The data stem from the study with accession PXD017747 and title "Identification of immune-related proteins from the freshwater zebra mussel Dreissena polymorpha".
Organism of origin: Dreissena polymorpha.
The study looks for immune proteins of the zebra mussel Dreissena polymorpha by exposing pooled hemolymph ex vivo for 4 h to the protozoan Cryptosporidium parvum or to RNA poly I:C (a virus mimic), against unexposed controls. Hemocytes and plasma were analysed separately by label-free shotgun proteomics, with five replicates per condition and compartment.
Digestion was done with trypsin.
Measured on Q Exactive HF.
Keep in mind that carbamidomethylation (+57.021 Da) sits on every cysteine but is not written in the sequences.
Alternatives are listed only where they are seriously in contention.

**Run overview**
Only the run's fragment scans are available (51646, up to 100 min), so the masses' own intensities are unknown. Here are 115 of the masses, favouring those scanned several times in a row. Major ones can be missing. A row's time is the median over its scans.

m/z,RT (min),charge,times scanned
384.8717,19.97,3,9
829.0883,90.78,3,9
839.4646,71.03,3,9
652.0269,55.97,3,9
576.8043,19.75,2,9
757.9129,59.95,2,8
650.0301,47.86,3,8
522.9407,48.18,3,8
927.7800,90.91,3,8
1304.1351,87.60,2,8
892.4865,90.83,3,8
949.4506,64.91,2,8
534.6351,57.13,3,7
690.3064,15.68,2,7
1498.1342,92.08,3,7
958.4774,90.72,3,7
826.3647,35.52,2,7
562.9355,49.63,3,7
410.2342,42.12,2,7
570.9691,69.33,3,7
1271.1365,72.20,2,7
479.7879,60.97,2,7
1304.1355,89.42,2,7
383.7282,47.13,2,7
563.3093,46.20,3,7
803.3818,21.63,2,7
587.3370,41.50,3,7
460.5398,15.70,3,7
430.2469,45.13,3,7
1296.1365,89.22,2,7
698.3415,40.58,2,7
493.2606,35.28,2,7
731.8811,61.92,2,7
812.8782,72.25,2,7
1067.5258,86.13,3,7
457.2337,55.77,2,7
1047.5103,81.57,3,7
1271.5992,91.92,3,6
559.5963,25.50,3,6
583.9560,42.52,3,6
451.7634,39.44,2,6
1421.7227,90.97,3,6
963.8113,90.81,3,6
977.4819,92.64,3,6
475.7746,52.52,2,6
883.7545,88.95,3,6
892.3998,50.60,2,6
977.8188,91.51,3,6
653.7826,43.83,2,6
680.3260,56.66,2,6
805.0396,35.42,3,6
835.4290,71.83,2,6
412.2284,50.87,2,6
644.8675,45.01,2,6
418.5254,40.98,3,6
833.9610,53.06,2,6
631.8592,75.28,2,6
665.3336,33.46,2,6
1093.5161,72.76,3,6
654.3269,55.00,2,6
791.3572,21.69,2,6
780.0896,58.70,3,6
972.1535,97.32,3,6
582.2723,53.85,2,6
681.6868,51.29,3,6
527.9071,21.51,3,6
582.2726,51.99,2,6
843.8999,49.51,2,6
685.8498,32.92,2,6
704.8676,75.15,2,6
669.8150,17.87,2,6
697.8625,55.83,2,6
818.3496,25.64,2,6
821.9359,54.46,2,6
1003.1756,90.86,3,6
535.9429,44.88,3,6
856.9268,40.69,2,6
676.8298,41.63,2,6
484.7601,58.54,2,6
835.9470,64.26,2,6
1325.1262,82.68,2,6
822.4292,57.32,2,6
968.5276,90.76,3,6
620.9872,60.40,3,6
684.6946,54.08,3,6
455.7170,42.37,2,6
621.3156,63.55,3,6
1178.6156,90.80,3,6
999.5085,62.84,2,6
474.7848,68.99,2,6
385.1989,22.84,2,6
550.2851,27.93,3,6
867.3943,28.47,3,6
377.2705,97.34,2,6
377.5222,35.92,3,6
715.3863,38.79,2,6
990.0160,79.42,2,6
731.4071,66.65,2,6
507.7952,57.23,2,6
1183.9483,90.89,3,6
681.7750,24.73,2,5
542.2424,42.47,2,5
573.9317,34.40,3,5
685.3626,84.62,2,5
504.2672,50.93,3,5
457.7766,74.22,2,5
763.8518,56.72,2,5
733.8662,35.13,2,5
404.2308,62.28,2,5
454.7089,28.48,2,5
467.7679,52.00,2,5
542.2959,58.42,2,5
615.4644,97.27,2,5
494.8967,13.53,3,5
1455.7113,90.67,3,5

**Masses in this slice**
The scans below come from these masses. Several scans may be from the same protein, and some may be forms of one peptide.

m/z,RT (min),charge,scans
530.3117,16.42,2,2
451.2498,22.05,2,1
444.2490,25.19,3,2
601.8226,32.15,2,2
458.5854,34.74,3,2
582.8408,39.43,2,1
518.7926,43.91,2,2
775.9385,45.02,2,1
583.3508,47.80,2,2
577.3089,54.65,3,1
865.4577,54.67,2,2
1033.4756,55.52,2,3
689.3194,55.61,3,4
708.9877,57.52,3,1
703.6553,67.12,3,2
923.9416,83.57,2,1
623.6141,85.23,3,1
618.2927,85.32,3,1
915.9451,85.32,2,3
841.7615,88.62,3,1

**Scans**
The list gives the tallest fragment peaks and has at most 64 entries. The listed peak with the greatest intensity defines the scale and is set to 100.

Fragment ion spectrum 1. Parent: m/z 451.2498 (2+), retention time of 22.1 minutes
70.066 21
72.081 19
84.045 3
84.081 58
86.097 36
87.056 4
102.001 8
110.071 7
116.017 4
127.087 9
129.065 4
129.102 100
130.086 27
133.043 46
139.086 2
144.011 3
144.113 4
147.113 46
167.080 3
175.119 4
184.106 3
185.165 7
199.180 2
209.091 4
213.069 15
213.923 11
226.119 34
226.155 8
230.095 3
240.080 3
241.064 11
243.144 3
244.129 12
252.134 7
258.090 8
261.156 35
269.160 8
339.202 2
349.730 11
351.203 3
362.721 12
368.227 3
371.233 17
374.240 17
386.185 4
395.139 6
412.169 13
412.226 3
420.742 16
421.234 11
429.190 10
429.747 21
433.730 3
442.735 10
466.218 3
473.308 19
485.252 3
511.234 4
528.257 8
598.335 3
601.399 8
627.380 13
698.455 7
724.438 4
Ions assigned: [(70.066, "immonium P"), (72.081, "immonium V"), (84.081, "immonium K-NH3"), (86.097, "immonium L/I"), (87.056, "immonium N"), (129.102, "y1-H2O"), (130.086, "y1-NH3"), (133.043, "a1"), (147.113, "y1"), (230.095, "a2"), (240.080, "b2-H2O"), (243.144, "y2-H2O"), (244.129, "y2-NH3"), (258.090, "b2"), (261.156, "y2"), (269.160, "int. PK(carb)"), (362.721, "y6-NH3²⁺"), (368.227, "int. PK(carb)V"), (371.233, "y6²⁺"), (374.240, "y3"), (412.169, "b3-NH3"), (429.190, "b3"), (442.735, "parent-NH3²⁺"), (473.308, "y4"), (511.234, "b4-NH3"), (528.257, "b4"), (627.380, "y5-NH3"), (724.438, "y6-NH3")]
Proposed sequence: CPK(carb)VLNK
Confidence: likely
Competing matches: (carb)-CPKVLNK (long shot)
The peaks do not settle the modification site.
From: Uncharacterized protein (DPMN_145644, A0A9D4J1D9)

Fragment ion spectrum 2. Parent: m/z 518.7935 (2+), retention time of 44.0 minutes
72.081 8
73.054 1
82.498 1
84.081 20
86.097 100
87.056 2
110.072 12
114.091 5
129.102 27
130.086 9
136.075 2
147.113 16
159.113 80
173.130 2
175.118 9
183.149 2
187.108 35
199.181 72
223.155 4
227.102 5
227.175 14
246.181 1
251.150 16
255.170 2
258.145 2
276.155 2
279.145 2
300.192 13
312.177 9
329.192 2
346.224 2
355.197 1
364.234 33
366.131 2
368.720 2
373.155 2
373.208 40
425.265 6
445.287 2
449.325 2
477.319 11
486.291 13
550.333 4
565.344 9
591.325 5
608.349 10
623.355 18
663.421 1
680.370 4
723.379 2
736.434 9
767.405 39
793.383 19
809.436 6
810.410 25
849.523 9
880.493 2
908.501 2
Ions assigned: [(72.081, "immonium V"), (86.097, "immonium L/I"), (136.075, "immonium Y"), (175.118, "y1"), (199.181, "a2"), (227.175, "b2"), (329.192, "y2-NH3"), (366.131, "int. SDY"), (445.287, "y3"), (591.325, "y4-NH3"), (608.349, "y4"), (723.379, "y5"), (793.383, "y6-NH3"), (810.410, "y6")]
Proposed sequence: LISDYVK(carb)R
Confidence: likely
Competing matches: none in contention
From: Uncharacterized protein (DPMN_145644, A0A9D4J1D9), if the peptide is right

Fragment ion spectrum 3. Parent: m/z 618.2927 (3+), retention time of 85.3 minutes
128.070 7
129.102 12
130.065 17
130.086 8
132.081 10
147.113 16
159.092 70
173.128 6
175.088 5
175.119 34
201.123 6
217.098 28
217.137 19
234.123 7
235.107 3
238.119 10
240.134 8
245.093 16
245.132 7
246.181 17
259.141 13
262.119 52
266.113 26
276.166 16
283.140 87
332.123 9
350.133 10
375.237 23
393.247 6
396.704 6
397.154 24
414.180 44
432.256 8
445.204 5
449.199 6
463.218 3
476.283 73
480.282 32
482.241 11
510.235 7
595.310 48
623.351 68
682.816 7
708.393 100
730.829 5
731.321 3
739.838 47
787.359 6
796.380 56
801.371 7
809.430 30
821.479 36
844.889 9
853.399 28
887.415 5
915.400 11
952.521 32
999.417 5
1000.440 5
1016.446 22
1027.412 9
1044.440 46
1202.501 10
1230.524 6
Ions assigned: [(159.092, "immonium W"), (173.128, "int. TV-CO"), (175.119, "y1"), (201.123, "int. TV"), (234.123, "a2"), (245.093, "b2-NH3"), (259.141, "y2-NH3"), (262.119, "b2"), (276.166, "y2"), (375.237, "y3"), (396.704, "y6-NH3²⁺"), (476.283, "y4"), (623.351, "y5"), (682.816, "y11²⁺"), (730.829, "y12-H2O²⁺"), (731.321, "y12-NH3²⁺"), (739.838, "y12²⁺"), (796.380, "y13²⁺"), (809.430, "y6"), (844.889, "y14-NH3²⁺"), (853.399, "y14²⁺"), (915.400, "b8"), (1016.446, "a9"), (1027.412, "b9-NH3"), (1044.440, "b9"), (1230.524, "b10")]
Proposed sequence: FNINEFAGEWFTVTR with a sodium ion in place of a proton (+21.982 Da) (unlocalised)
Confidence: very likely
Competing matches: none in contention
From: Uncharacterized protein (DPMN_145644, A0A9D4J1D9)

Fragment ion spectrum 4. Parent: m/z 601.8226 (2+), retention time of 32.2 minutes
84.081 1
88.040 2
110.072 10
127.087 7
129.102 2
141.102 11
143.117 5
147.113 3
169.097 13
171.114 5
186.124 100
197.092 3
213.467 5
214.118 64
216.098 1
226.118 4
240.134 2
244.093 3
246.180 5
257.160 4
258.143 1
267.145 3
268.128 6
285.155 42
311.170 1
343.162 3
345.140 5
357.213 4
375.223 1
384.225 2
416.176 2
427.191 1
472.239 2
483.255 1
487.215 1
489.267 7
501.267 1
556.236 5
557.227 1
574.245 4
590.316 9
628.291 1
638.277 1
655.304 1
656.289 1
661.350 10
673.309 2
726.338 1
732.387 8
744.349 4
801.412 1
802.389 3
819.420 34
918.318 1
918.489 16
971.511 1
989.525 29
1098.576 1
Ions assigned: [(84.081, "immonium K-NH3"), (129.102, "y1-H2O"), (143.117, "int. VA-CO"), (147.113, "y1"), (171.114, "int. VA"), (186.124, "a2"), (197.092, "b2-NH3"), (214.118, "b2"), (216.098, "int. TN"), (240.134, "int. AVS-H2O"), (244.093, "int. NE"), (246.180, "y2"), (257.160, "a3"), (258.143, "int. AVS"), (267.145, "b3-H2O"), (268.128, "b3-NH3"), (285.155, "b3"), (343.162, "int. NEV"), (345.140, "int. TNE"), (357.213, "y3-H2O"), (375.223, "y3"), (384.225, "b4"), (416.176, "int. ATNE"), (472.239, "y4-NH3"), (489.267, "y4"), (590.316, "y5"), (661.350, "y6"), (732.387, "y7"), (801.412, "y8-H2O"), (802.389, "y8-NH3"), (819.420, "y8"), (918.489, "y9"), (971.511, "y10-H2O"), (989.525, "y10")]
Proposed sequence: NVAVSAATNEVK
Confidence: near certain
Competing matches: none in contention
From: Uncharacterized protein (DPMN_145644, A0A9D4J1D9)

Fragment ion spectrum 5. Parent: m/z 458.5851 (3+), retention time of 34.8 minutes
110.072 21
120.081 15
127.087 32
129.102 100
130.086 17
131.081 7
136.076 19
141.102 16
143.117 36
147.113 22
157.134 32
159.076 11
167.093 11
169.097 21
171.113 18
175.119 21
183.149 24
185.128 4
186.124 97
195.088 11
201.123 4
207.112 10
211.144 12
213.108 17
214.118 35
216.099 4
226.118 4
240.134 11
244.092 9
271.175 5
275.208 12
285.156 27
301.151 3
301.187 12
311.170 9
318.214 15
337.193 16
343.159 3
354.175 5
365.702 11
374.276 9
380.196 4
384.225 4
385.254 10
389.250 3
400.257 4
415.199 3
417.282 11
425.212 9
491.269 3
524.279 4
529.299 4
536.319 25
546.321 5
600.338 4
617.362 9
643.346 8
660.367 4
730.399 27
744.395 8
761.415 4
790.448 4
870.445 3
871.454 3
Relative to scan 4, this peptide measures about 171.10 Da heavier. Recurring here: scan 4's b2, b3, b4 and y1. Shifted by that mass: scan 4's y2 to 417.282 (y3 here), y3 to 546.321 (y4 here), y4 to 660.367 (y5 here), y5 to 761.415 (y6 here).
Ions assigned: [(129.102, "y1-H2O"), (130.086, "y1-NH3"), (147.113, "y1"), (186.124, "a2"), (214.118, "b2"), (285.156, "b3"), (301.187, "y2-NH3"), (318.214, "y2"), (343.159, "int. NEV"), (384.225, "b4"), (400.257, "y3-NH3"), (417.282, "y3"), (524.279, "b6-H2O"), (529.299, "y4-NH3"), (546.321, "y4"), (643.346, "y5-NH3"), (660.367, "y5"), (744.395, "y6-NH3"), (761.415, "y6")]
Proposed sequence: NVAVSAATNEVK(carb)K
Confidence: very likely
Competing matches: none in contention
From: Uncharacterized protein (DPMN_145644, A0A9D4J1D9)

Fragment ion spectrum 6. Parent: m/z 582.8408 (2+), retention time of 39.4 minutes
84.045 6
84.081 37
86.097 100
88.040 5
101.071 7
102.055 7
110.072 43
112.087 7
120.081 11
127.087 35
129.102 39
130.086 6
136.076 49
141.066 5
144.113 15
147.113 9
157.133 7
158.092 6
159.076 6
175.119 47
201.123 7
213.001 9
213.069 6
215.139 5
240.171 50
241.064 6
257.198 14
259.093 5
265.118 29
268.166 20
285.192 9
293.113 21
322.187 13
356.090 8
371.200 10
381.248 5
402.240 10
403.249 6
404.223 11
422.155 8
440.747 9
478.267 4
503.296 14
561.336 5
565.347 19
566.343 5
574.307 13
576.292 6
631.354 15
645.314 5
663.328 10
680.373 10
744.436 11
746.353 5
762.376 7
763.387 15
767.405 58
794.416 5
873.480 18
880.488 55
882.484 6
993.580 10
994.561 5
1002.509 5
Ions assigned: [(84.081, "immonium K-NH3"), (86.097, "immonium L/I"), (88.040, "immonium D"), (112.087, "immonium R-NH3"), (136.076, "immonium Y"), (144.113, "a1"), (158.092, "y1-NH3"), (175.119, "y1"), (201.123, "int. IS"), (257.198, "a2"), (268.166, "b2-NH3"), (285.192, "b2"), (381.248, "b3-NH3"), (440.747, "y7²⁺"), (565.347, "y4"), (680.373, "y5"), (767.405, "y6"), (880.488, "y7"), (993.580, "y8")]
Proposed sequence: K(carb)LISDYVKR
Confidence: likely
Competing matches: none in contention
From: Uncharacterized protein (DPMN_145644, A0A9D4J1D9), if the peptide is right

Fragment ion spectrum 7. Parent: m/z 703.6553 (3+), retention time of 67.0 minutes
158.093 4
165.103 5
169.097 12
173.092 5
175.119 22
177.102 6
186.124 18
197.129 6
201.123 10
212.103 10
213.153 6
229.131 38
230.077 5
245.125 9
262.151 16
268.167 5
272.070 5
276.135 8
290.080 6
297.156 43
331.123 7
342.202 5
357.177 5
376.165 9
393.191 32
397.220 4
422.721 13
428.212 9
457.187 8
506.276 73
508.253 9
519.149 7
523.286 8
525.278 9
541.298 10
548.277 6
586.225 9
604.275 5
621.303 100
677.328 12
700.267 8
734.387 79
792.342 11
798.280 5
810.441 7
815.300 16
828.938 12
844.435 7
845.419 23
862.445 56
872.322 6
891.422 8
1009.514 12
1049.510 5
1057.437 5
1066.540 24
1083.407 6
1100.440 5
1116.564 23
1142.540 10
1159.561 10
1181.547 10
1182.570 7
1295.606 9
Ions assigned: [(158.093, "y1-NH3"), (169.097, "int. PA"), (175.119, "y1"), (212.103, "b2-NH3"), (229.131, "b2"), (230.077, "int. ND"), (245.125, "y2-NH3"), (262.151, "y2"), (272.070, "int. CE-H2O"), (276.135, "int. FQ"), (290.080, "int. CE"), (297.156, "int. PAQ"), (342.202, "int. IDI"), (357.177, "int. QID"), (376.165, "y3-NH3"), (393.191, "y3"), (397.220, "b4"), (422.721, "y7-H2O²⁺"), (457.187, "int. PAQC"), (506.276, "y4"), (508.253, "b5-NH3"), (519.149, "int. CEND"), (525.278, "b5"), (586.225, "int. PAQCE"), (604.275, "y5-NH3"), (621.303, "y5"), (734.387, "y6"), (844.435, "y7-H2O"), (845.419, "y7-NH3"), (862.445, "y7"), (1009.514, "y8"), (1049.510, "y9-NH3"), (1066.540, "y9"), (1083.407, "b10-NH3"), (1100.440, "b10"), (1295.606, "y11")]
Proposed sequence: GK(carb)PAQCENDGFQIDIMSR
Confidence: likely
Competing matches: (carb)-GKPAQCENDGFQIDIMSR (long shot)
The peaks do not settle the modification site.
From: Uncharacterized protein (DPMN_145644, A0A9D4J1D9)

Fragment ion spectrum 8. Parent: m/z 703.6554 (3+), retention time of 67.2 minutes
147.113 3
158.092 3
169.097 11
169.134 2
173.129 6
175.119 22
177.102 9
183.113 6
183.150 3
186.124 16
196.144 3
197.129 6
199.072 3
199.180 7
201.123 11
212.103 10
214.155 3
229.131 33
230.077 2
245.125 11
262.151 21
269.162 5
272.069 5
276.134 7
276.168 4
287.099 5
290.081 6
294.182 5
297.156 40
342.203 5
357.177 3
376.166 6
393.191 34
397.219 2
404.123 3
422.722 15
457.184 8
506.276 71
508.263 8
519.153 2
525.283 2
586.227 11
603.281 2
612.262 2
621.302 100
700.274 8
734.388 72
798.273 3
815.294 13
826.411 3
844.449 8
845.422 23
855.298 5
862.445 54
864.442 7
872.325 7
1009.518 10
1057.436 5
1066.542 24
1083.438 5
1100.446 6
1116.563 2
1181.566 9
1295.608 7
Ions assigned: [(158.092, "y1-NH3"), (169.097, "int. PA"), (175.119, "y1"), (212.103, "b2-NH3"), (229.131, "b2"), (230.077, "int. ND"), (245.125, "y2-NH3"), (262.151, "y2"), (269.162, "int. K(carb)P"), (272.069, "int. CE-H2O"), (276.134, "int. FQ"), (287.099, "int. NDG"), (290.081, "int. CE"), (297.156, "int. PAQ"), (342.203, "int. IDI"), (357.177, "int. QID"), (376.166, "y3-NH3"), (393.191, "y3"), (397.219, "b4"), (404.123, "int. CEN"), (422.722, "y7-H2O²⁺"), (457.184, "int. PAQC"), (506.276, "y4"), (519.153, "int. CEND"), (525.283, "b5"), (586.227, "int. PAQCE"), (621.302, "y5"), (700.274, "int. PAQCEN"), (734.388, "y6"), (844.449, "y7-H2O"), (845.422, "y7-NH3"), (862.445, "y7"), (1009.518, "y8"), (1066.542, "y9"), (1100.446, "b10"), (1181.566, "y10"), (1295.608, "y11")]
Proposed sequence: GK(carb)PAQCENDGFQIDIMSR
Confidence: very likely
Competing matches: none in contention
From: Uncharacterized protein (DPMN_145644, A0A9D4J1D9)

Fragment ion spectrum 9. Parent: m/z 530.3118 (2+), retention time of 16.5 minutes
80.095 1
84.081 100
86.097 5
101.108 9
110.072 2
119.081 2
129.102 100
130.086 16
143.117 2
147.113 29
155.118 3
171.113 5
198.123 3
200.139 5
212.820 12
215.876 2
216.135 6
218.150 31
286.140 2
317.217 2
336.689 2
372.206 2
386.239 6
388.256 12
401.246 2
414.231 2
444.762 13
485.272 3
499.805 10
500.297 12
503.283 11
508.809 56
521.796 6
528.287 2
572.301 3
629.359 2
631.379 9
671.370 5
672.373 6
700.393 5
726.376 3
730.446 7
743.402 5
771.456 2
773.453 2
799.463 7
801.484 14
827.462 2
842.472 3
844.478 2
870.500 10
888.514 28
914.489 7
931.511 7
Ions assigned: [(84.081, "immonium K-NH3"), (101.108, "immonium K"), (129.102, "y1-H2O"), (130.086, "y1-NH3"), (147.113, "y1"), (200.139, "y2-H2O"), (218.150, "y2"), (286.140, "int. DAV"), (317.217, "y3"), (336.689, "b6²⁺"), (372.206, "b7²⁺"), (386.239, "int. SAVK"), (388.256, "y4"), (401.246, "y8²⁺"), (444.762, "y9²⁺"), (485.272, "y5-H2O"), (503.283, "y5"), (521.796, "parent-NH3²⁺"), (631.379, "y6"), (672.373, "b6"), (726.376, "b7-NH3"), (730.446, "y7"), (743.402, "b7"), (801.484, "y8"), (842.472, "b8"), (870.500, "y9-H2O"), (888.514, "y9")]
Proposed sequence: K(carb)SAVKDAVAK
Confidence: toss-up
Competing matches: (carb)-KSAVKDAVAK (long shot)
The peaks do not settle the modification site.
From: Uncharacterized protein (DPMN_145644, A0A9D4J1D9)

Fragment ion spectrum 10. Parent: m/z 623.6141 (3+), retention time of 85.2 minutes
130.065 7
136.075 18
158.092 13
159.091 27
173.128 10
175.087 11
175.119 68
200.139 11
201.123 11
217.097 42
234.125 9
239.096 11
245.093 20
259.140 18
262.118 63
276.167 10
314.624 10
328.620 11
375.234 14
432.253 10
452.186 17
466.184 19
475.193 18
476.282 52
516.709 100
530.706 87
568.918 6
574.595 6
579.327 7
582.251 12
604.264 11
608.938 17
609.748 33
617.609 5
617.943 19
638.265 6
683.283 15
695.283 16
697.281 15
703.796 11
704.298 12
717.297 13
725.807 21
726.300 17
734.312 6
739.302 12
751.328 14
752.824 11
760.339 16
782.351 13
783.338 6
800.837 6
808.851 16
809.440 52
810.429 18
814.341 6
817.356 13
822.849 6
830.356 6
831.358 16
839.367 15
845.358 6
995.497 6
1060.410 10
Compared with scan 3, the neutral mass is about 15.96 Da heavier. Recurring here: scan 3's b2, y1, y2, y3, y4 and y6. Shifted by that mass: scan 3's b9 to 1060.410.
Ions assigned: [(158.092, "y1-NH3"), (159.091, "immonium W"), (175.119, "y1"), (234.125, "a2"), (245.093, "b2-NH3"), (259.140, "y2-NH3"), (262.118, "b2"), (276.167, "y2"), (375.234, "y3"), (476.282, "y4"), (574.595, "y14³⁺"), (617.609, "parent-H2O³⁺"), (617.943, "parent-NH3³⁺"), (739.302, "y12-NH3²⁺"), (809.440, "y6"), (995.497, "y8"), (1060.410, "b9")]
Proposed sequence: FNINEFAGEWFTVTR with a calcium ion in place of two protons (+37.947 Da); the site is not settled
Confidence: very likely
Competing matches: none in contention
From: Uncharacterized protein (DPMN_145644, A0A9D4J1D9)

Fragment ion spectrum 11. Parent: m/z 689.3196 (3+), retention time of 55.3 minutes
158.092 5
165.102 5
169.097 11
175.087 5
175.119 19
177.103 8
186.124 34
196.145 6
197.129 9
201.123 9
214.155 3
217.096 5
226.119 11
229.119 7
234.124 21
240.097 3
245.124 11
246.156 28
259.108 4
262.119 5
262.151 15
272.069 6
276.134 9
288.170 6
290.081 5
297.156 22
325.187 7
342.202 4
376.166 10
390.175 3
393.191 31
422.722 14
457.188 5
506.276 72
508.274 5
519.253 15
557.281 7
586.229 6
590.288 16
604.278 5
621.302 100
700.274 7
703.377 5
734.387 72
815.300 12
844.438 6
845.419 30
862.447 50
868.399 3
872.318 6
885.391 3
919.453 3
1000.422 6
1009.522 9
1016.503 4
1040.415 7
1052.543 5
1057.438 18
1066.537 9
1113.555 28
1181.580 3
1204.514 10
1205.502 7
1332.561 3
Compared with scan 8, the neutral mass is about 43.01 Da lighter. The peaks in common include scan 8's y2, y3, y4, y5, y6, y7, y8 and y9. Moved by the same mass: scan 8's b2 to 186.124, b10 to 1057.438.
Ions assigned: [(158.092, "y1-NH3"), (169.097, "b2-NH3"), (175.119, "y1"), (186.124, "b2"), (201.123, "int. ID-CO"), (229.119, "int. ID"), (245.124, "y2-NH3"), (262.151, "y2"), (272.069, "int. CE-H2O"), (276.134, "int. FQ"), (290.081, "int. CE"), (297.156, "int. PAQ"), (342.202, "int. IDI"), (376.166, "y3-NH3"), (393.191, "y3"), (422.722, "y7-H2O²⁺"), (457.188, "int. PAQC"), (506.276, "y4"), (586.229, "int. PAQCE"), (604.278, "y5-NH3"), (621.302, "y5"), (700.274, "int. PAQCEN"), (734.387, "y6"), (844.438, "y7-H2O"), (845.419, "y7-NH3"), (862.447, "y7"), (885.391, "b8"), (1000.422, "b9"), (1009.522, "y8"), (1040.415, "b10-NH3"), (1057.438, "b10"), (1066.537, "y9"), (1204.514, "b11"), (1332.561, "b12")]
Proposed sequence: GKPAQCENDGFQIDIMSR
Confidence: near certain
Competing matches: none in contention
From: Uncharacterized protein (DPMN_145644, A0A9D4J1D9)

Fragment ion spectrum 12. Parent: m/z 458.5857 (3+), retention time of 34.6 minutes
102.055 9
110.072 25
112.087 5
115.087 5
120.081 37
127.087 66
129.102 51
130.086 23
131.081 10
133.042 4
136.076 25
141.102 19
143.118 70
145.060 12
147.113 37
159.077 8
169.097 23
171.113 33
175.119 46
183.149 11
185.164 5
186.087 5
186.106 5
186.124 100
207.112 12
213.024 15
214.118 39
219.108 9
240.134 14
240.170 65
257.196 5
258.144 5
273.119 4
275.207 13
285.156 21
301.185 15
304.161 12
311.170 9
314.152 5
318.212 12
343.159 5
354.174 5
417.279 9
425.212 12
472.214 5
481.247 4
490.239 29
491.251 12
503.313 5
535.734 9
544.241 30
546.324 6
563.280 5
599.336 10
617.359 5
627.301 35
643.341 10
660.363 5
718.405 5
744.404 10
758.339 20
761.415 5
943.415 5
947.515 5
Same precursor as scan 5 and at about the same time. Shared peaks include scan 5's b2, b3, y1, y2, y3, y4, y5 and y6.
Ions assigned: [(102.055, "immonium E"), (129.102, "y1-H2O"), (130.086, "y1-NH3"), (147.113, "y1"), (186.124, "a2"), (214.118, "b2"), (240.134, "int. AVS-H2O"), (258.144, "int. AVS"), (285.156, "b3"), (301.185, "y2-NH3"), (318.212, "y2"), (343.159, "int. NEV"), (417.279, "y3"), (546.324, "y4"), (643.341, "y5-NH3"), (660.363, "y5"), (761.415, "y6")]
Proposed sequence: NVAVSAATNEVK(carb)K
Confidence: very likely
Competing matches: none in contention
From: Uncharacterized protein (DPMN_145644, A0A9D4J1D9)

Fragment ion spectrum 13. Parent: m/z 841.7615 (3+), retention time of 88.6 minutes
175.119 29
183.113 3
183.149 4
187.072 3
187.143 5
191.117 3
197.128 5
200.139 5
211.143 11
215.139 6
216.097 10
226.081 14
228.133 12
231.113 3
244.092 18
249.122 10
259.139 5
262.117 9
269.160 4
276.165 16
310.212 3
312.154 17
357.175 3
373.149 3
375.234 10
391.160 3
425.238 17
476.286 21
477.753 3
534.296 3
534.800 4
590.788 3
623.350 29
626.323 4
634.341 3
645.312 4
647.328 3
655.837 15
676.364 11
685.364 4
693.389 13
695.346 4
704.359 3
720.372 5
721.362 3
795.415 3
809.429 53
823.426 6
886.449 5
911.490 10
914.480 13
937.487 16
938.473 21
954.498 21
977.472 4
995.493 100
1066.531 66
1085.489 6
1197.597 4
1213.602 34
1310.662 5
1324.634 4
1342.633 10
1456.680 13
Relative to scan 10, this peptide measures about 654.44 Da heavier. Shared peaks include that scan's y1, y2, y3, y4, y6 and y8.
Ions assigned: [(175.119, "y1"), (183.149, "a2"), (187.072, "int. GE"), (197.128, "int. PV"), (200.139, "int. NI-CO"), (211.143, "b2"), (216.097, "int. NE-CO"), (226.081, "int. NE-H2O"), (228.133, "int. NI"), (231.113, "int. FT-H2O"), (244.092, "int. NE"), (249.122, "int. FT"), (259.139, "y2-NH3"), (262.117, "int. FN"), (269.160, "int. PK(carb)"), (276.165, "y2"), (310.212, "b3"), (312.154, "int. PVD"), (357.175, "int. INE"), (373.149, "int. GEW"), (375.234, "y3"), (391.160, "int. NEF"), (425.238, "b4"), (476.286, "y4"), (477.753, "b8²⁺"), (534.296, "b9²⁺"), (623.350, "y5"), (647.328, "b11-NH3²⁺"), (655.837, "b11²⁺"), (676.364, "b6-NH3"), (693.389, "b6"), (720.372, "b12-H2O²⁺"), (809.429, "y6"), (823.426, "b7-NH3"), (937.487, "b8-NH3"), (938.473, "y7"), (954.498, "b8"), (977.472, "y8-H2O"), (995.493, "y8"), (1066.531, "y9"), (1213.602, "y10"), (1310.662, "b11"), (1324.634, "y11-H2O"), (1342.633, "y11"), (1456.680, "y12")]
Proposed sequence: IPVDPK(carb)FNINEFAGEWFTVTR
Confidence: very likely
Competing matches: none in contention
From: Uncharacterized protein (DPMN_145644, A0A9D4J1D9)

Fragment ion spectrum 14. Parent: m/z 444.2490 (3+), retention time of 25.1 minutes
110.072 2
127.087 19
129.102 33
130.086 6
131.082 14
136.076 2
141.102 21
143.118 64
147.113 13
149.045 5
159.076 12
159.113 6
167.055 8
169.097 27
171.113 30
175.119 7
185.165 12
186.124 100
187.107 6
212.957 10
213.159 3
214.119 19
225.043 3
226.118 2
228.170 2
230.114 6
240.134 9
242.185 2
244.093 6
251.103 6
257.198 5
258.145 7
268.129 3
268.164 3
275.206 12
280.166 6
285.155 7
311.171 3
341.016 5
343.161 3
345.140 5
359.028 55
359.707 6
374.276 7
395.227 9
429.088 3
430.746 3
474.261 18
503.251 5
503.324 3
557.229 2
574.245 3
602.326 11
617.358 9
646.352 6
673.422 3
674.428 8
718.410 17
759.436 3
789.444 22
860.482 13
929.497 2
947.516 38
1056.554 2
Relative to scan 5, this peptide measures about 43.01 Da lighter. The peaks in common include that scan's b2, b3 and y1. Shifted by that mass: that scan's y2 to 275.206, y3 to 374.276, y5 to 617.358, y6 to 718.410.
Ions assigned: [(129.102, "y1-H2O"), (130.086, "y1-NH3"), (131.082, "int. SA-CO"), (143.118, "int. VA-CO"), (147.113, "y1"), (159.076, "int. SA"), (159.113, "int. VS-CO"), (169.097, "int. VS-H2O"), (171.113, "int. VA"), (186.124, "a2"), (187.107, "int. VS"), (214.119, "b2"), (228.170, "int. VK"), (230.114, "int. SAA"), (240.134, "int. AVS-H2O"), (244.093, "int. NE"), (257.198, "y2-H2O"), (258.145, "int. AVS"), (268.129, "b3-NH3"), (275.206, "y2"), (285.155, "b3"), (343.161, "int. NEV"), (345.140, "int. TNE"), (359.707, "y6²⁺"), (374.276, "y3"), (395.227, "y7²⁺"), (430.746, "y8²⁺"), (474.261, "y9²⁺"), (617.358, "y5"), (718.410, "y6"), (789.444, "y7"), (860.482, "y8"), (929.497, "y9-H2O"), (947.516, "y9")]
Proposed sequence: NVAVSAATNEVKK
Confidence: near certain
Competing matches: none in contention
From: Uncharacterized protein (DPMN_145644, A0A9D4J1D9)

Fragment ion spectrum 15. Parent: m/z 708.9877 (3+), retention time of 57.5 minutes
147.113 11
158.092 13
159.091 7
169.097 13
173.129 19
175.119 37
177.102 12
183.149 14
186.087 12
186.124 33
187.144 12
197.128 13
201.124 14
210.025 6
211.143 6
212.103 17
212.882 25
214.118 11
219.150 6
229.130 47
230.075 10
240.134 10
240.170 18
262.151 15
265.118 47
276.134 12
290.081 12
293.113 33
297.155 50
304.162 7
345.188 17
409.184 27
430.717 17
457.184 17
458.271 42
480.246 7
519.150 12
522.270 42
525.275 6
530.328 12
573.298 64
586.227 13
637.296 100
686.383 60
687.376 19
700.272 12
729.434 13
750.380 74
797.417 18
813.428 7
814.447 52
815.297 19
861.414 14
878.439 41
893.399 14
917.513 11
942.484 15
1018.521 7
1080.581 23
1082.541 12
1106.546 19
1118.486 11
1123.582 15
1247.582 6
Against scan 8, the neutral mass is about 16.00 Da heavier. The peaks in common include that scan's b2, b5, y1 and y2. Moved by the same mass: that scan's y3 to 409.184, y4 to 522.270, y5 to 637.296, y6 to 750.380, y7 to 878.439.
Ions assigned: [(158.092, "y1-NH3"), (175.119, "y1"), (212.103, "b2-NH3"), (229.130, "b2"), (262.151, "y2"), (297.155, "int. PAQ"), (345.188, "y3-CH4SO"), (409.184, "y3"), (430.717, "y7-H2O²⁺"), (457.184, "int. PAQC"), (458.271, "y4-CH4SO"), (519.150, "int. CEND"), (522.270, "y4"), (525.275, "b5"), (573.298, "y5-CH4SO"), (586.227, "int. PAQCE"), (637.296, "y5"), (686.383, "y6-CH4SO"), (700.272, "int. PAQCEN"), (750.380, "y6"), (861.414, "y7-NH3"), (878.439, "y7")]
Proposed sequence: GK(carb)PAQCENDGFQIDIM(ox)SR
Confidence: likely
Competing matches: (carb)-GKPAQCENDGFQIDIM(ox)SR (long shot)
The peaks do not settle the modification site.
From: Uncharacterized protein (DPMN_145644, A0A9D4J1D9)

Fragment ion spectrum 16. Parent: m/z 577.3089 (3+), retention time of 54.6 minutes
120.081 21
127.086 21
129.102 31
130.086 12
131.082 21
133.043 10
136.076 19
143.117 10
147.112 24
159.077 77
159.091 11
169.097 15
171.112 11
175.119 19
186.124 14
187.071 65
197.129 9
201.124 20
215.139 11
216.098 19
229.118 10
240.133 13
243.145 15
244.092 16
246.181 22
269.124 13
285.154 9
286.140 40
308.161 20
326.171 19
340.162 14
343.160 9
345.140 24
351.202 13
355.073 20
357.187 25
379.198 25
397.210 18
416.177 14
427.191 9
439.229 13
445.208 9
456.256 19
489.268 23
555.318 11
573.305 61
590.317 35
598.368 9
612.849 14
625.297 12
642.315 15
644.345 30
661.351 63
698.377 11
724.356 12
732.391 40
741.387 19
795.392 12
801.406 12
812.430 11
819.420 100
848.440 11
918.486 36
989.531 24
Against scan 4, the neutral mass is about 527.27 Da heavier. Recurring here: that scan's y2, y4, y5, y6, y7, y8, y9 and y10. Moved by the same mass: scan 4's b2 to 741.387 (b7 here), b3 to 812.430 (b8 here).
Ions assigned: [(129.102, "y1-H2O"), (130.086, "y1-NH3"), (143.117, "int. AV-CO"), (147.112, "y1"), (159.077, "a2"), (171.112, "int. AV"), (187.071, "b2"), (201.124, "int. EV-CO"), (216.098, "int. TN"), (229.118, "int. EV"), (243.145, "int. AK(carb)"), (244.092, "int. NE"), (246.181, "y2"), (285.154, "int. NVA"), (286.140, "b3"), (343.160, "int. NEV"), (345.140, "int. TNE"), (357.187, "int. AK(carb)N"), (416.177, "int. ATNE"), (456.256, "b9²⁺"), (489.268, "y4"), (590.317, "y5"), (625.297, "b6-NH3"), (642.315, "b6"), (661.351, "y6"), (724.356, "b7-NH3"), (732.391, "y7"), (741.387, "b7"), (795.392, "b8-NH3"), (801.406, "y8-H2O"), (812.430, "b8"), (819.420, "y8"), (918.486, "y9"), (989.531, "y10")]
Proposed sequence: DAVAK(carb)NVAVSAATNEVK
Confidence: very likely
Competing matches: none in contention
From: Uncharacterized protein (DPMN_145644, A0A9D4J1D9)

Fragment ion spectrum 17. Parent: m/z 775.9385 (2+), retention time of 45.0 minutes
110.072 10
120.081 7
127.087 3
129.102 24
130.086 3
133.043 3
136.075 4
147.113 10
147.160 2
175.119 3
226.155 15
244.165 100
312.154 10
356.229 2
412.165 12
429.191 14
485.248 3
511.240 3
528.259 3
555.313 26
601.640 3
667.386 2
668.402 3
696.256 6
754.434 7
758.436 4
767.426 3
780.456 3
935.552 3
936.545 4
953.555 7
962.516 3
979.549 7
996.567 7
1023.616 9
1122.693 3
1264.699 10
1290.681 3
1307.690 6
Ions assigned: [(129.102, "y1-H2O"), (130.086, "y1-NH3"), (133.043, "a1"), (147.113, "y1"), (226.155, "y2-H2O"), (244.165, "y2"), (312.154, "int. PVD"), (356.229, "int. LNK"), (412.165, "b3-NH3"), (429.191, "b3"), (511.240, "b4-NH3"), (528.259, "b4"), (555.313, "y5"), (668.402, "y6"), (767.426, "parent-NH3²⁺"), (979.549, "b8-NH3"), (996.567, "b8"), (1023.616, "y9"), (1122.693, "y10"), (1290.681, "b11-NH3")]
Proposed sequence: CPK(carb)VLNKIPVDPK
Confidence: very likely
Competing matches: (carb)-CPKVLNKIPVDPK (long shot)
The peaks do not settle the modification site.
From: Uncharacterized protein (DPMN_145644, A0A9D4J1D9)

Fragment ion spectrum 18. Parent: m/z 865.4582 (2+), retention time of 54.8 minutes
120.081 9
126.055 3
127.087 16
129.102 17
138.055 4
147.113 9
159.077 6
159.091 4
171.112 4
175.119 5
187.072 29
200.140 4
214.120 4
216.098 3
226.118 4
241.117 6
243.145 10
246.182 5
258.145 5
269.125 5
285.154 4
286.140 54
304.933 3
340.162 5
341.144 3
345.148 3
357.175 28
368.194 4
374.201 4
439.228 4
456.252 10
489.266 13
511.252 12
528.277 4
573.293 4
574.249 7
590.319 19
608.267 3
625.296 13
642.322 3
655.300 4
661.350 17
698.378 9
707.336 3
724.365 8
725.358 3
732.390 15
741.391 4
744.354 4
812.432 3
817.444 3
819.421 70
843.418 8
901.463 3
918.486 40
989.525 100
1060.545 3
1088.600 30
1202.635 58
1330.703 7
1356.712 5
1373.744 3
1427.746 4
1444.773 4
Same neutral mass as scan 16, at another charge and at about the same time. Recurring here: that scan's y2, y4, y5, y6, y7, y8, y9 and y10.
Ions assigned: [(129.102, "y1-H2O"), (147.113, "y1"), (159.077, "a2"), (171.112, "int. AV"), (187.072, "b2"), (214.120, "int. NV"), (216.098, "int. TN"), (243.145, "int. AK(carb)"), (246.182, "y2"), (258.145, "a3"), (285.154, "int. NVA"), (286.140, "b3"), (357.175, "b4"), (456.252, "b9²⁺"), (489.266, "y4"), (511.252, "b5-NH3"), (528.277, "b5"), (573.293, "y5-NH3"), (590.319, "y5"), (625.296, "b6-NH3"), (642.322, "b6"), (661.350, "y6"), (724.365, "b7-NH3"), (732.390, "y7"), (741.391, "b7"), (812.432, "b8"), (819.421, "y8"), (901.463, "y9-NH3"), (918.486, "y9"), (989.525, "y10"), (1088.600, "y11"), (1202.635, "y12"), (1356.712, "y13-NH3"), (1373.744, "y13"), (1427.746, "y14-NH3"), (1444.773, "y14")]
Proposed sequence: DAVAK(carb)NVAVSAATNEVK
Confidence: very likely
Competing matches: none in contention
From: Uncharacterized protein (DPMN_145644, A0A9D4J1D9)

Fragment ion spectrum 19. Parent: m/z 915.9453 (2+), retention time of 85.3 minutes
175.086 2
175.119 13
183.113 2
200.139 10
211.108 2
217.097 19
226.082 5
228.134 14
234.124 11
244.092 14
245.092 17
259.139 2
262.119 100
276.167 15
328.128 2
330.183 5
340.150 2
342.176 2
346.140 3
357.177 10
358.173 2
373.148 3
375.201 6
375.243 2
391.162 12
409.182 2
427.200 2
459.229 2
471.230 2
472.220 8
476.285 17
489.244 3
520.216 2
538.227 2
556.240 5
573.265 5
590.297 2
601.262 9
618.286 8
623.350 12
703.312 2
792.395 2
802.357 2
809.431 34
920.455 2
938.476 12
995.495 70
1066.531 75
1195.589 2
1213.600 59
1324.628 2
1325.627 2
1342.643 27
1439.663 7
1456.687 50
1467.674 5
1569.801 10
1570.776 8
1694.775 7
Against scan 3, the neutral mass is about 21.98 Da lighter. Shared peaks include that scan's b2, y1, y2, y4, y5 and y6.
Ions assigned: [(175.119, "y1"), (200.139, "int. NI-CO"), (226.082, "int. NE-H2O"), (228.134, "int. NI"), (234.124, "a2"), (244.092, "int. NE"), (245.092, "b2-NH3"), (259.139, "y2-NH3"), (262.119, "b2"), (276.167, "y2"), (342.176, "int. NIN"), (357.177, "int. INE"), (358.173, "b3-NH3"), (373.148, "int. GEW"), (375.201, "b3"), (391.162, "int. NEF"), (471.230, "b4-H2O"), (472.220, "b4-NH3"), (476.285, "y4"), (489.244, "b4"), (520.216, "int. GEWF"), (590.297, "a5"), (601.262, "b5-NH3"), (618.286, "b5"), (623.350, "y5"), (809.431, "y6"), (920.455, "y7-H2O"), (938.476, "y7"), (995.495, "y8"), (1066.531, "y9"), (1195.589, "y10-H2O"), (1213.600, "y10"), (1324.628, "y11-H2O"), (1325.627, "y11-NH3"), (1342.643, "y11"), (1439.663, "y12-NH3"), (1456.687, "y12")]
Proposed sequence: FNINEFAGEWFTVTR
Confidence: near certain
Competing matches: none in contention
From: Uncharacterized protein (DPMN_145644, A0A9D4J1D9)

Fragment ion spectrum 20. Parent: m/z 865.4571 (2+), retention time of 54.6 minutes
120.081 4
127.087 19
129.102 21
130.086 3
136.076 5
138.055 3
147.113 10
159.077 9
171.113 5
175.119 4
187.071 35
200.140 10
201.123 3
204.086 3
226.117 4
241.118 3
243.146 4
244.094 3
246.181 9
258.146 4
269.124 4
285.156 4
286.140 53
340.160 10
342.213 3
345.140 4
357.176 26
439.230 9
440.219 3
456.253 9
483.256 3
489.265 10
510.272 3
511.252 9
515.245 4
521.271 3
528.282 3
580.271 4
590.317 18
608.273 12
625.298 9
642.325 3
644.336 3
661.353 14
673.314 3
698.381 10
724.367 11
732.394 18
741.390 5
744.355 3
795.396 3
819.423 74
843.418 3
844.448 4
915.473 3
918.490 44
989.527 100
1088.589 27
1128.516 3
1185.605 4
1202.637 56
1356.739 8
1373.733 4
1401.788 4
The same precursor as scan 18 and at about the same time. Recurring here: that scan's y6, y7, y8, y9, y10, y11, y12 and y13.
Ions assigned: [(129.102, "y1-H2O"), (130.086, "y1-NH3"), (147.113, "y1"), (159.077, "a2"), (171.113, "int. AV"), (187.071, "b2"), (243.146, "int. AK(carb)"), (244.094, "int. NE"), (246.181, "y2"), (258.146, "a3"), (285.156, "int. NVA"), (286.140, "b3"), (342.213, "int. VAK(carb)"), (345.140, "int. TNE"), (357.176, "b4"), (456.253, "b9²⁺"), (489.265, "y4"), (510.272, "b5-H2O"), (511.252, "b5-NH3"), (528.282, "b5"), (590.317, "y5"), (625.298, "b6-NH3"), (642.325, "b6"), (661.353, "y6"), (724.367, "b7-NH3"), (732.394, "y7"), (741.390, "b7"), (795.396, "b8-NH3"), (819.423, "y8"), (918.490, "y9"), (989.527, "y10"), (1088.589, "y11"), (1185.605, "y12-NH3"), (1202.637, "y12"), (1373.733, "y13")]
Proposed sequence: DAVAK(carb)NVAVSAATNEVK
Confidence: very likely
Competing matches: none in contention
From: Uncharacterized protein (DPMN_145644, A0A9D4J1D9)

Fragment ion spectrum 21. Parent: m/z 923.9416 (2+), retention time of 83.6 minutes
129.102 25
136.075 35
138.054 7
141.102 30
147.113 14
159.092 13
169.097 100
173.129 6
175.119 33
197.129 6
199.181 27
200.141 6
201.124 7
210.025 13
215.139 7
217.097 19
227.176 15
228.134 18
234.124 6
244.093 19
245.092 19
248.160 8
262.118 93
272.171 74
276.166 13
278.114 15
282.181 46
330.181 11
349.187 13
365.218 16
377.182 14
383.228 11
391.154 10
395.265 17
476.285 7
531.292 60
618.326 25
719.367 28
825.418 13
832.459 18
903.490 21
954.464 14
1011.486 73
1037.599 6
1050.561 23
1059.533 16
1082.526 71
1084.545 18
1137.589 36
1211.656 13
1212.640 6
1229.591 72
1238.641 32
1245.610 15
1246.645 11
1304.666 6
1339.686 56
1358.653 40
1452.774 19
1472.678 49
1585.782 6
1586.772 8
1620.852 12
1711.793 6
Relative to scan 19, the neutral mass is about 15.99 Da heavier. Recurring here: scan 19's b2, y1, y2 and y4. Moved by the same mass: that scan's y6 to 825.418, y7 to 954.464, y8 to 1011.486, y9 to 1082.526, y10 to 1229.591.
Ions assigned: [(159.092, "immonium W"), (175.119, "y1"), (234.124, "a2"), (245.092, "b2-NH3"), (262.118, "b2"), (276.166, "y2"), (476.285, "y4"), (825.418, "y6"), (954.464, "y7"), (1011.486, "y8"), (1082.526, "y9"), (1229.591, "y10"), (1472.678, "y12")]
Proposed sequence: FNINEFAGEW(ox)FTVTR
Confidence: likely
Competing matches: none in contention
From: Uncharacterized protein (DPMN_145644, A0A9D4J1D9), if the peptide is right

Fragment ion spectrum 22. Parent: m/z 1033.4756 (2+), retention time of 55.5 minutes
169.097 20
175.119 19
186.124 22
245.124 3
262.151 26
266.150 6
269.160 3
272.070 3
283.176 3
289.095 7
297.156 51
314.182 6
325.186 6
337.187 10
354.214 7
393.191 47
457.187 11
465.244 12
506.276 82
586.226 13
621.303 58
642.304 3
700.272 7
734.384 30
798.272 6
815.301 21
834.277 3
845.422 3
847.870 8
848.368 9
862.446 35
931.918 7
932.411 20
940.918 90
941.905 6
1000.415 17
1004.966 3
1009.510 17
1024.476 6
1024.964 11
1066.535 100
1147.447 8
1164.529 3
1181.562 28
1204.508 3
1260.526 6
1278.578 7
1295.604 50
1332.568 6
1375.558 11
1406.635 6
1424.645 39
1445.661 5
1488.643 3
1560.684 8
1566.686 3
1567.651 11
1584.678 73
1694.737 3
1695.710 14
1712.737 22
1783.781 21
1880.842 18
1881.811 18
Same neutral mass as scan 11, at another charge and at about the same time. Recurring here: scan 11's y2, y3, y4, y5, y6, y7, y8 and y9.
Ions assigned: [(169.097, "b2-NH3"), (175.119, "y1"), (186.124, "b2"), (245.124, "y2-NH3"), (262.151, "y2"), (266.150, "b3-NH3"), (283.176, "b3"), (289.095, "int. QC"), (297.156, "int. PAQ"), (337.187, "b4-NH3"), (354.214, "b4"), (393.191, "y3"), (457.187, "int. PAQC"), (465.244, "b5-NH3"), (506.276, "y4"), (586.226, "int. PAQCE"), (621.303, "y5"), (642.304, "b6"), (700.272, "int. PAQCEN"), (734.384, "y6"), (845.422, "y7-NH3"), (847.870, "y14-H2O²⁺"), (848.368, "y14-H2O²⁺+i"), (862.446, "y7"), (931.918, "y16-H2O²⁺"), (932.411, "y16-NH3²⁺"), (940.918, "y16²⁺"), (1000.415, "b9"), (1004.966, "y17²⁺"), (1009.510, "y8"), (1024.476, "parent-H2O²⁺"), (1024.964, "parent-NH3²⁺"), (1066.535, "y9"), (1164.529, "y10-NH3"), (1181.562, "y10"), (1204.508, "b11"), (1278.578, "y11-NH3"), (1295.604, "y11"), (1332.568, "b12"), (1406.635, "y12-H2O"), (1424.645, "y12"), (1445.661, "b13"), (1560.684, "b14"), (1567.651, "y13-NH3"), (1584.678, "y13"), (1694.737, "y14-H2O"), (1695.710, "y14-NH3"), (1712.737, "y14"), (1783.781, "y15"), (1880.842, "y16")]
Proposed sequence: GKPAQCENDGFQIDIMSR
Confidence: near certain
Competing matches: none in contention
From: Uncharacterized protein (DPMN_145644, A0A9D4J1D9)

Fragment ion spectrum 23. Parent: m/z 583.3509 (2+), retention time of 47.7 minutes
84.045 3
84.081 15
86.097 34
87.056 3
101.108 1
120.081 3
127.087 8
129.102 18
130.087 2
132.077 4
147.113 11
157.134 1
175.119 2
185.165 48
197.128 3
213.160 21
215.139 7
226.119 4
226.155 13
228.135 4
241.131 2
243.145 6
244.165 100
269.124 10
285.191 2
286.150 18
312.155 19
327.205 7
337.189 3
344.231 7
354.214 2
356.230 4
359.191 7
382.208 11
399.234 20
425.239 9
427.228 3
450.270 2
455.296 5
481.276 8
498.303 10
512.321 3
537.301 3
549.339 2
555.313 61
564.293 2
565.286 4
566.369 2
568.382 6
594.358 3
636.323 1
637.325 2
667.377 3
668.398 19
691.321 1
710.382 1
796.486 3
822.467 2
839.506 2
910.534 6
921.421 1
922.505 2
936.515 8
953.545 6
Compared with scan 17, this peptide measures about 385.18 Da lighter. Recurring here: scan 17's y1, y2, y5 and y6.
Ions assigned: [(84.081, "immonium K-NH3"), (86.097, "immonium L/I"), (87.056, "immonium N"), (101.108, "immonium K"), (129.102, "y1-H2O"), (130.087, "y1-NH3"), (147.113, "y1"), (185.165, "a2"), (197.128, "int. PV"), (213.160, "b2"), (226.155, "y2-H2O"), (228.135, "int. LN"), (244.165, "y2"), (285.191, "int. K(carb)I"), (286.150, "int. NK(carb)"), (312.155, "int. PVD"), (327.205, "b3"), (359.191, "y3"), (399.234, "int. LNK(carb)"), (425.239, "int. IPVD"), (481.276, "b4-NH3"), (498.303, "b4"), (512.321, "int. LNK(carb)I"), (537.301, "y5-H2O"), (555.313, "y5"), (594.358, "b5-NH3"), (668.398, "y6"), (822.467, "y7-NH3"), (839.506, "y7"), (936.515, "y8-NH3"), (953.545, "y8")]
Proposed sequence: VLNK(carb)IPVDPK
Confidence: very likely
Competing matches: none in contention
From: Uncharacterized protein (DPMN_145644, A0A9D4J1D9)

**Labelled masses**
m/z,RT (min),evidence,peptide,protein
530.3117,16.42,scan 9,K(carb)SAVKDAVAK (site uncertain),Uncharacterized protein (A0A9D4J1D9)
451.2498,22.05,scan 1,CPK(carb)VLNK (site uncertain),Uncharacterized protein (A0A9D4J1D9)
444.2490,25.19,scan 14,NVAVSAATNEVKK,Uncharacterized protein (A0A9D4J1D9)
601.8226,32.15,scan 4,NVAVSAATNEVK,Uncharacterized protein (A0A9D4J1D9)
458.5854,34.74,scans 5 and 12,NVAVSAATNEVK(carb)K,Uncharacterized protein (A0A9D4J1D9)
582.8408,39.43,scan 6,K(carb)LISDYVKR (uncertain),"Uncharacterized protein (A0A9D4J1D9), if the peptide is right"
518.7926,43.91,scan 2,LISDYVK(carb)R (uncertain),"Uncharacterized protein (A0A9D4J1D9), if the peptide is right"
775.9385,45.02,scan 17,CPK(carb)VLNKIPVDPK (site uncertain),Uncharacterized protein (A0A9D4J1D9)
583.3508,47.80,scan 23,VLNK(carb)IPVDPK,Uncharacterized protein (A0A9D4J1D9)
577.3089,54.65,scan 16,DAVAK(carb)NVAVSAATNEVK,Uncharacterized protein (A0A9D4J1D9)
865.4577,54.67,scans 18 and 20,DAVAK(carb)NVAVSAATNEVK,Uncharacterized protein (A0A9D4J1D9)
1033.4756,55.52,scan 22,GKPAQCENDGFQIDIMSR,Uncharacterized protein (A0A9D4J1D9)
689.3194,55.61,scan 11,GKPAQCENDGFQIDIMSR,Uncharacterized protein (A0A9D4J1D9)
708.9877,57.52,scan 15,GK(carb)PAQCENDGFQIDIM(ox)SR (site uncertain),Uncharacterized protein (A0A9D4J1D9)
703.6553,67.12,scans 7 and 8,GK(carb)PAQCENDGFQIDIMSR,Uncharacterized protein (A0A9D4J1D9)
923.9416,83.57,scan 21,FNINEFAGEW(ox)FTVTR (uncertain),"Uncharacterized protein (A0A9D4J1D9), if the peptide is right"
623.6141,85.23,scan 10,FNINEFAGEWFTVTR + a calcium ion in place of two protons (+37.947 Da) (site open),Uncharacterized protein (A0A9D4J1D9)
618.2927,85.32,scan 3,FNINEFAGEWFTVTR + a sodium ion in place of a proton (+21.982 Da) (site open),Uncharacterized protein (A0A9D4J1D9)
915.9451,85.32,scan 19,FNINEFAGEWFTVTR,Uncharacterized protein (A0A9D4J1D9)
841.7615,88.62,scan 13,IPVDPK(carb)FNINEFAGEWFTVTR,Uncharacterized protein (A0A9D4J1D9)

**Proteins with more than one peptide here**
- Scans 1, 3, 4, 5, 7, 8, 9, 10, 11, 12, 13, 14, 15, 16, 17, 18, 19, 20, 22 and 23: 10 peptides of Uncharacterized protein (DPMN_145644, A0A9D4J1D9). These scans cover residues 34-84 and 172-189 of its 667 residues. Scans 2, 6 and 21 may belong here too.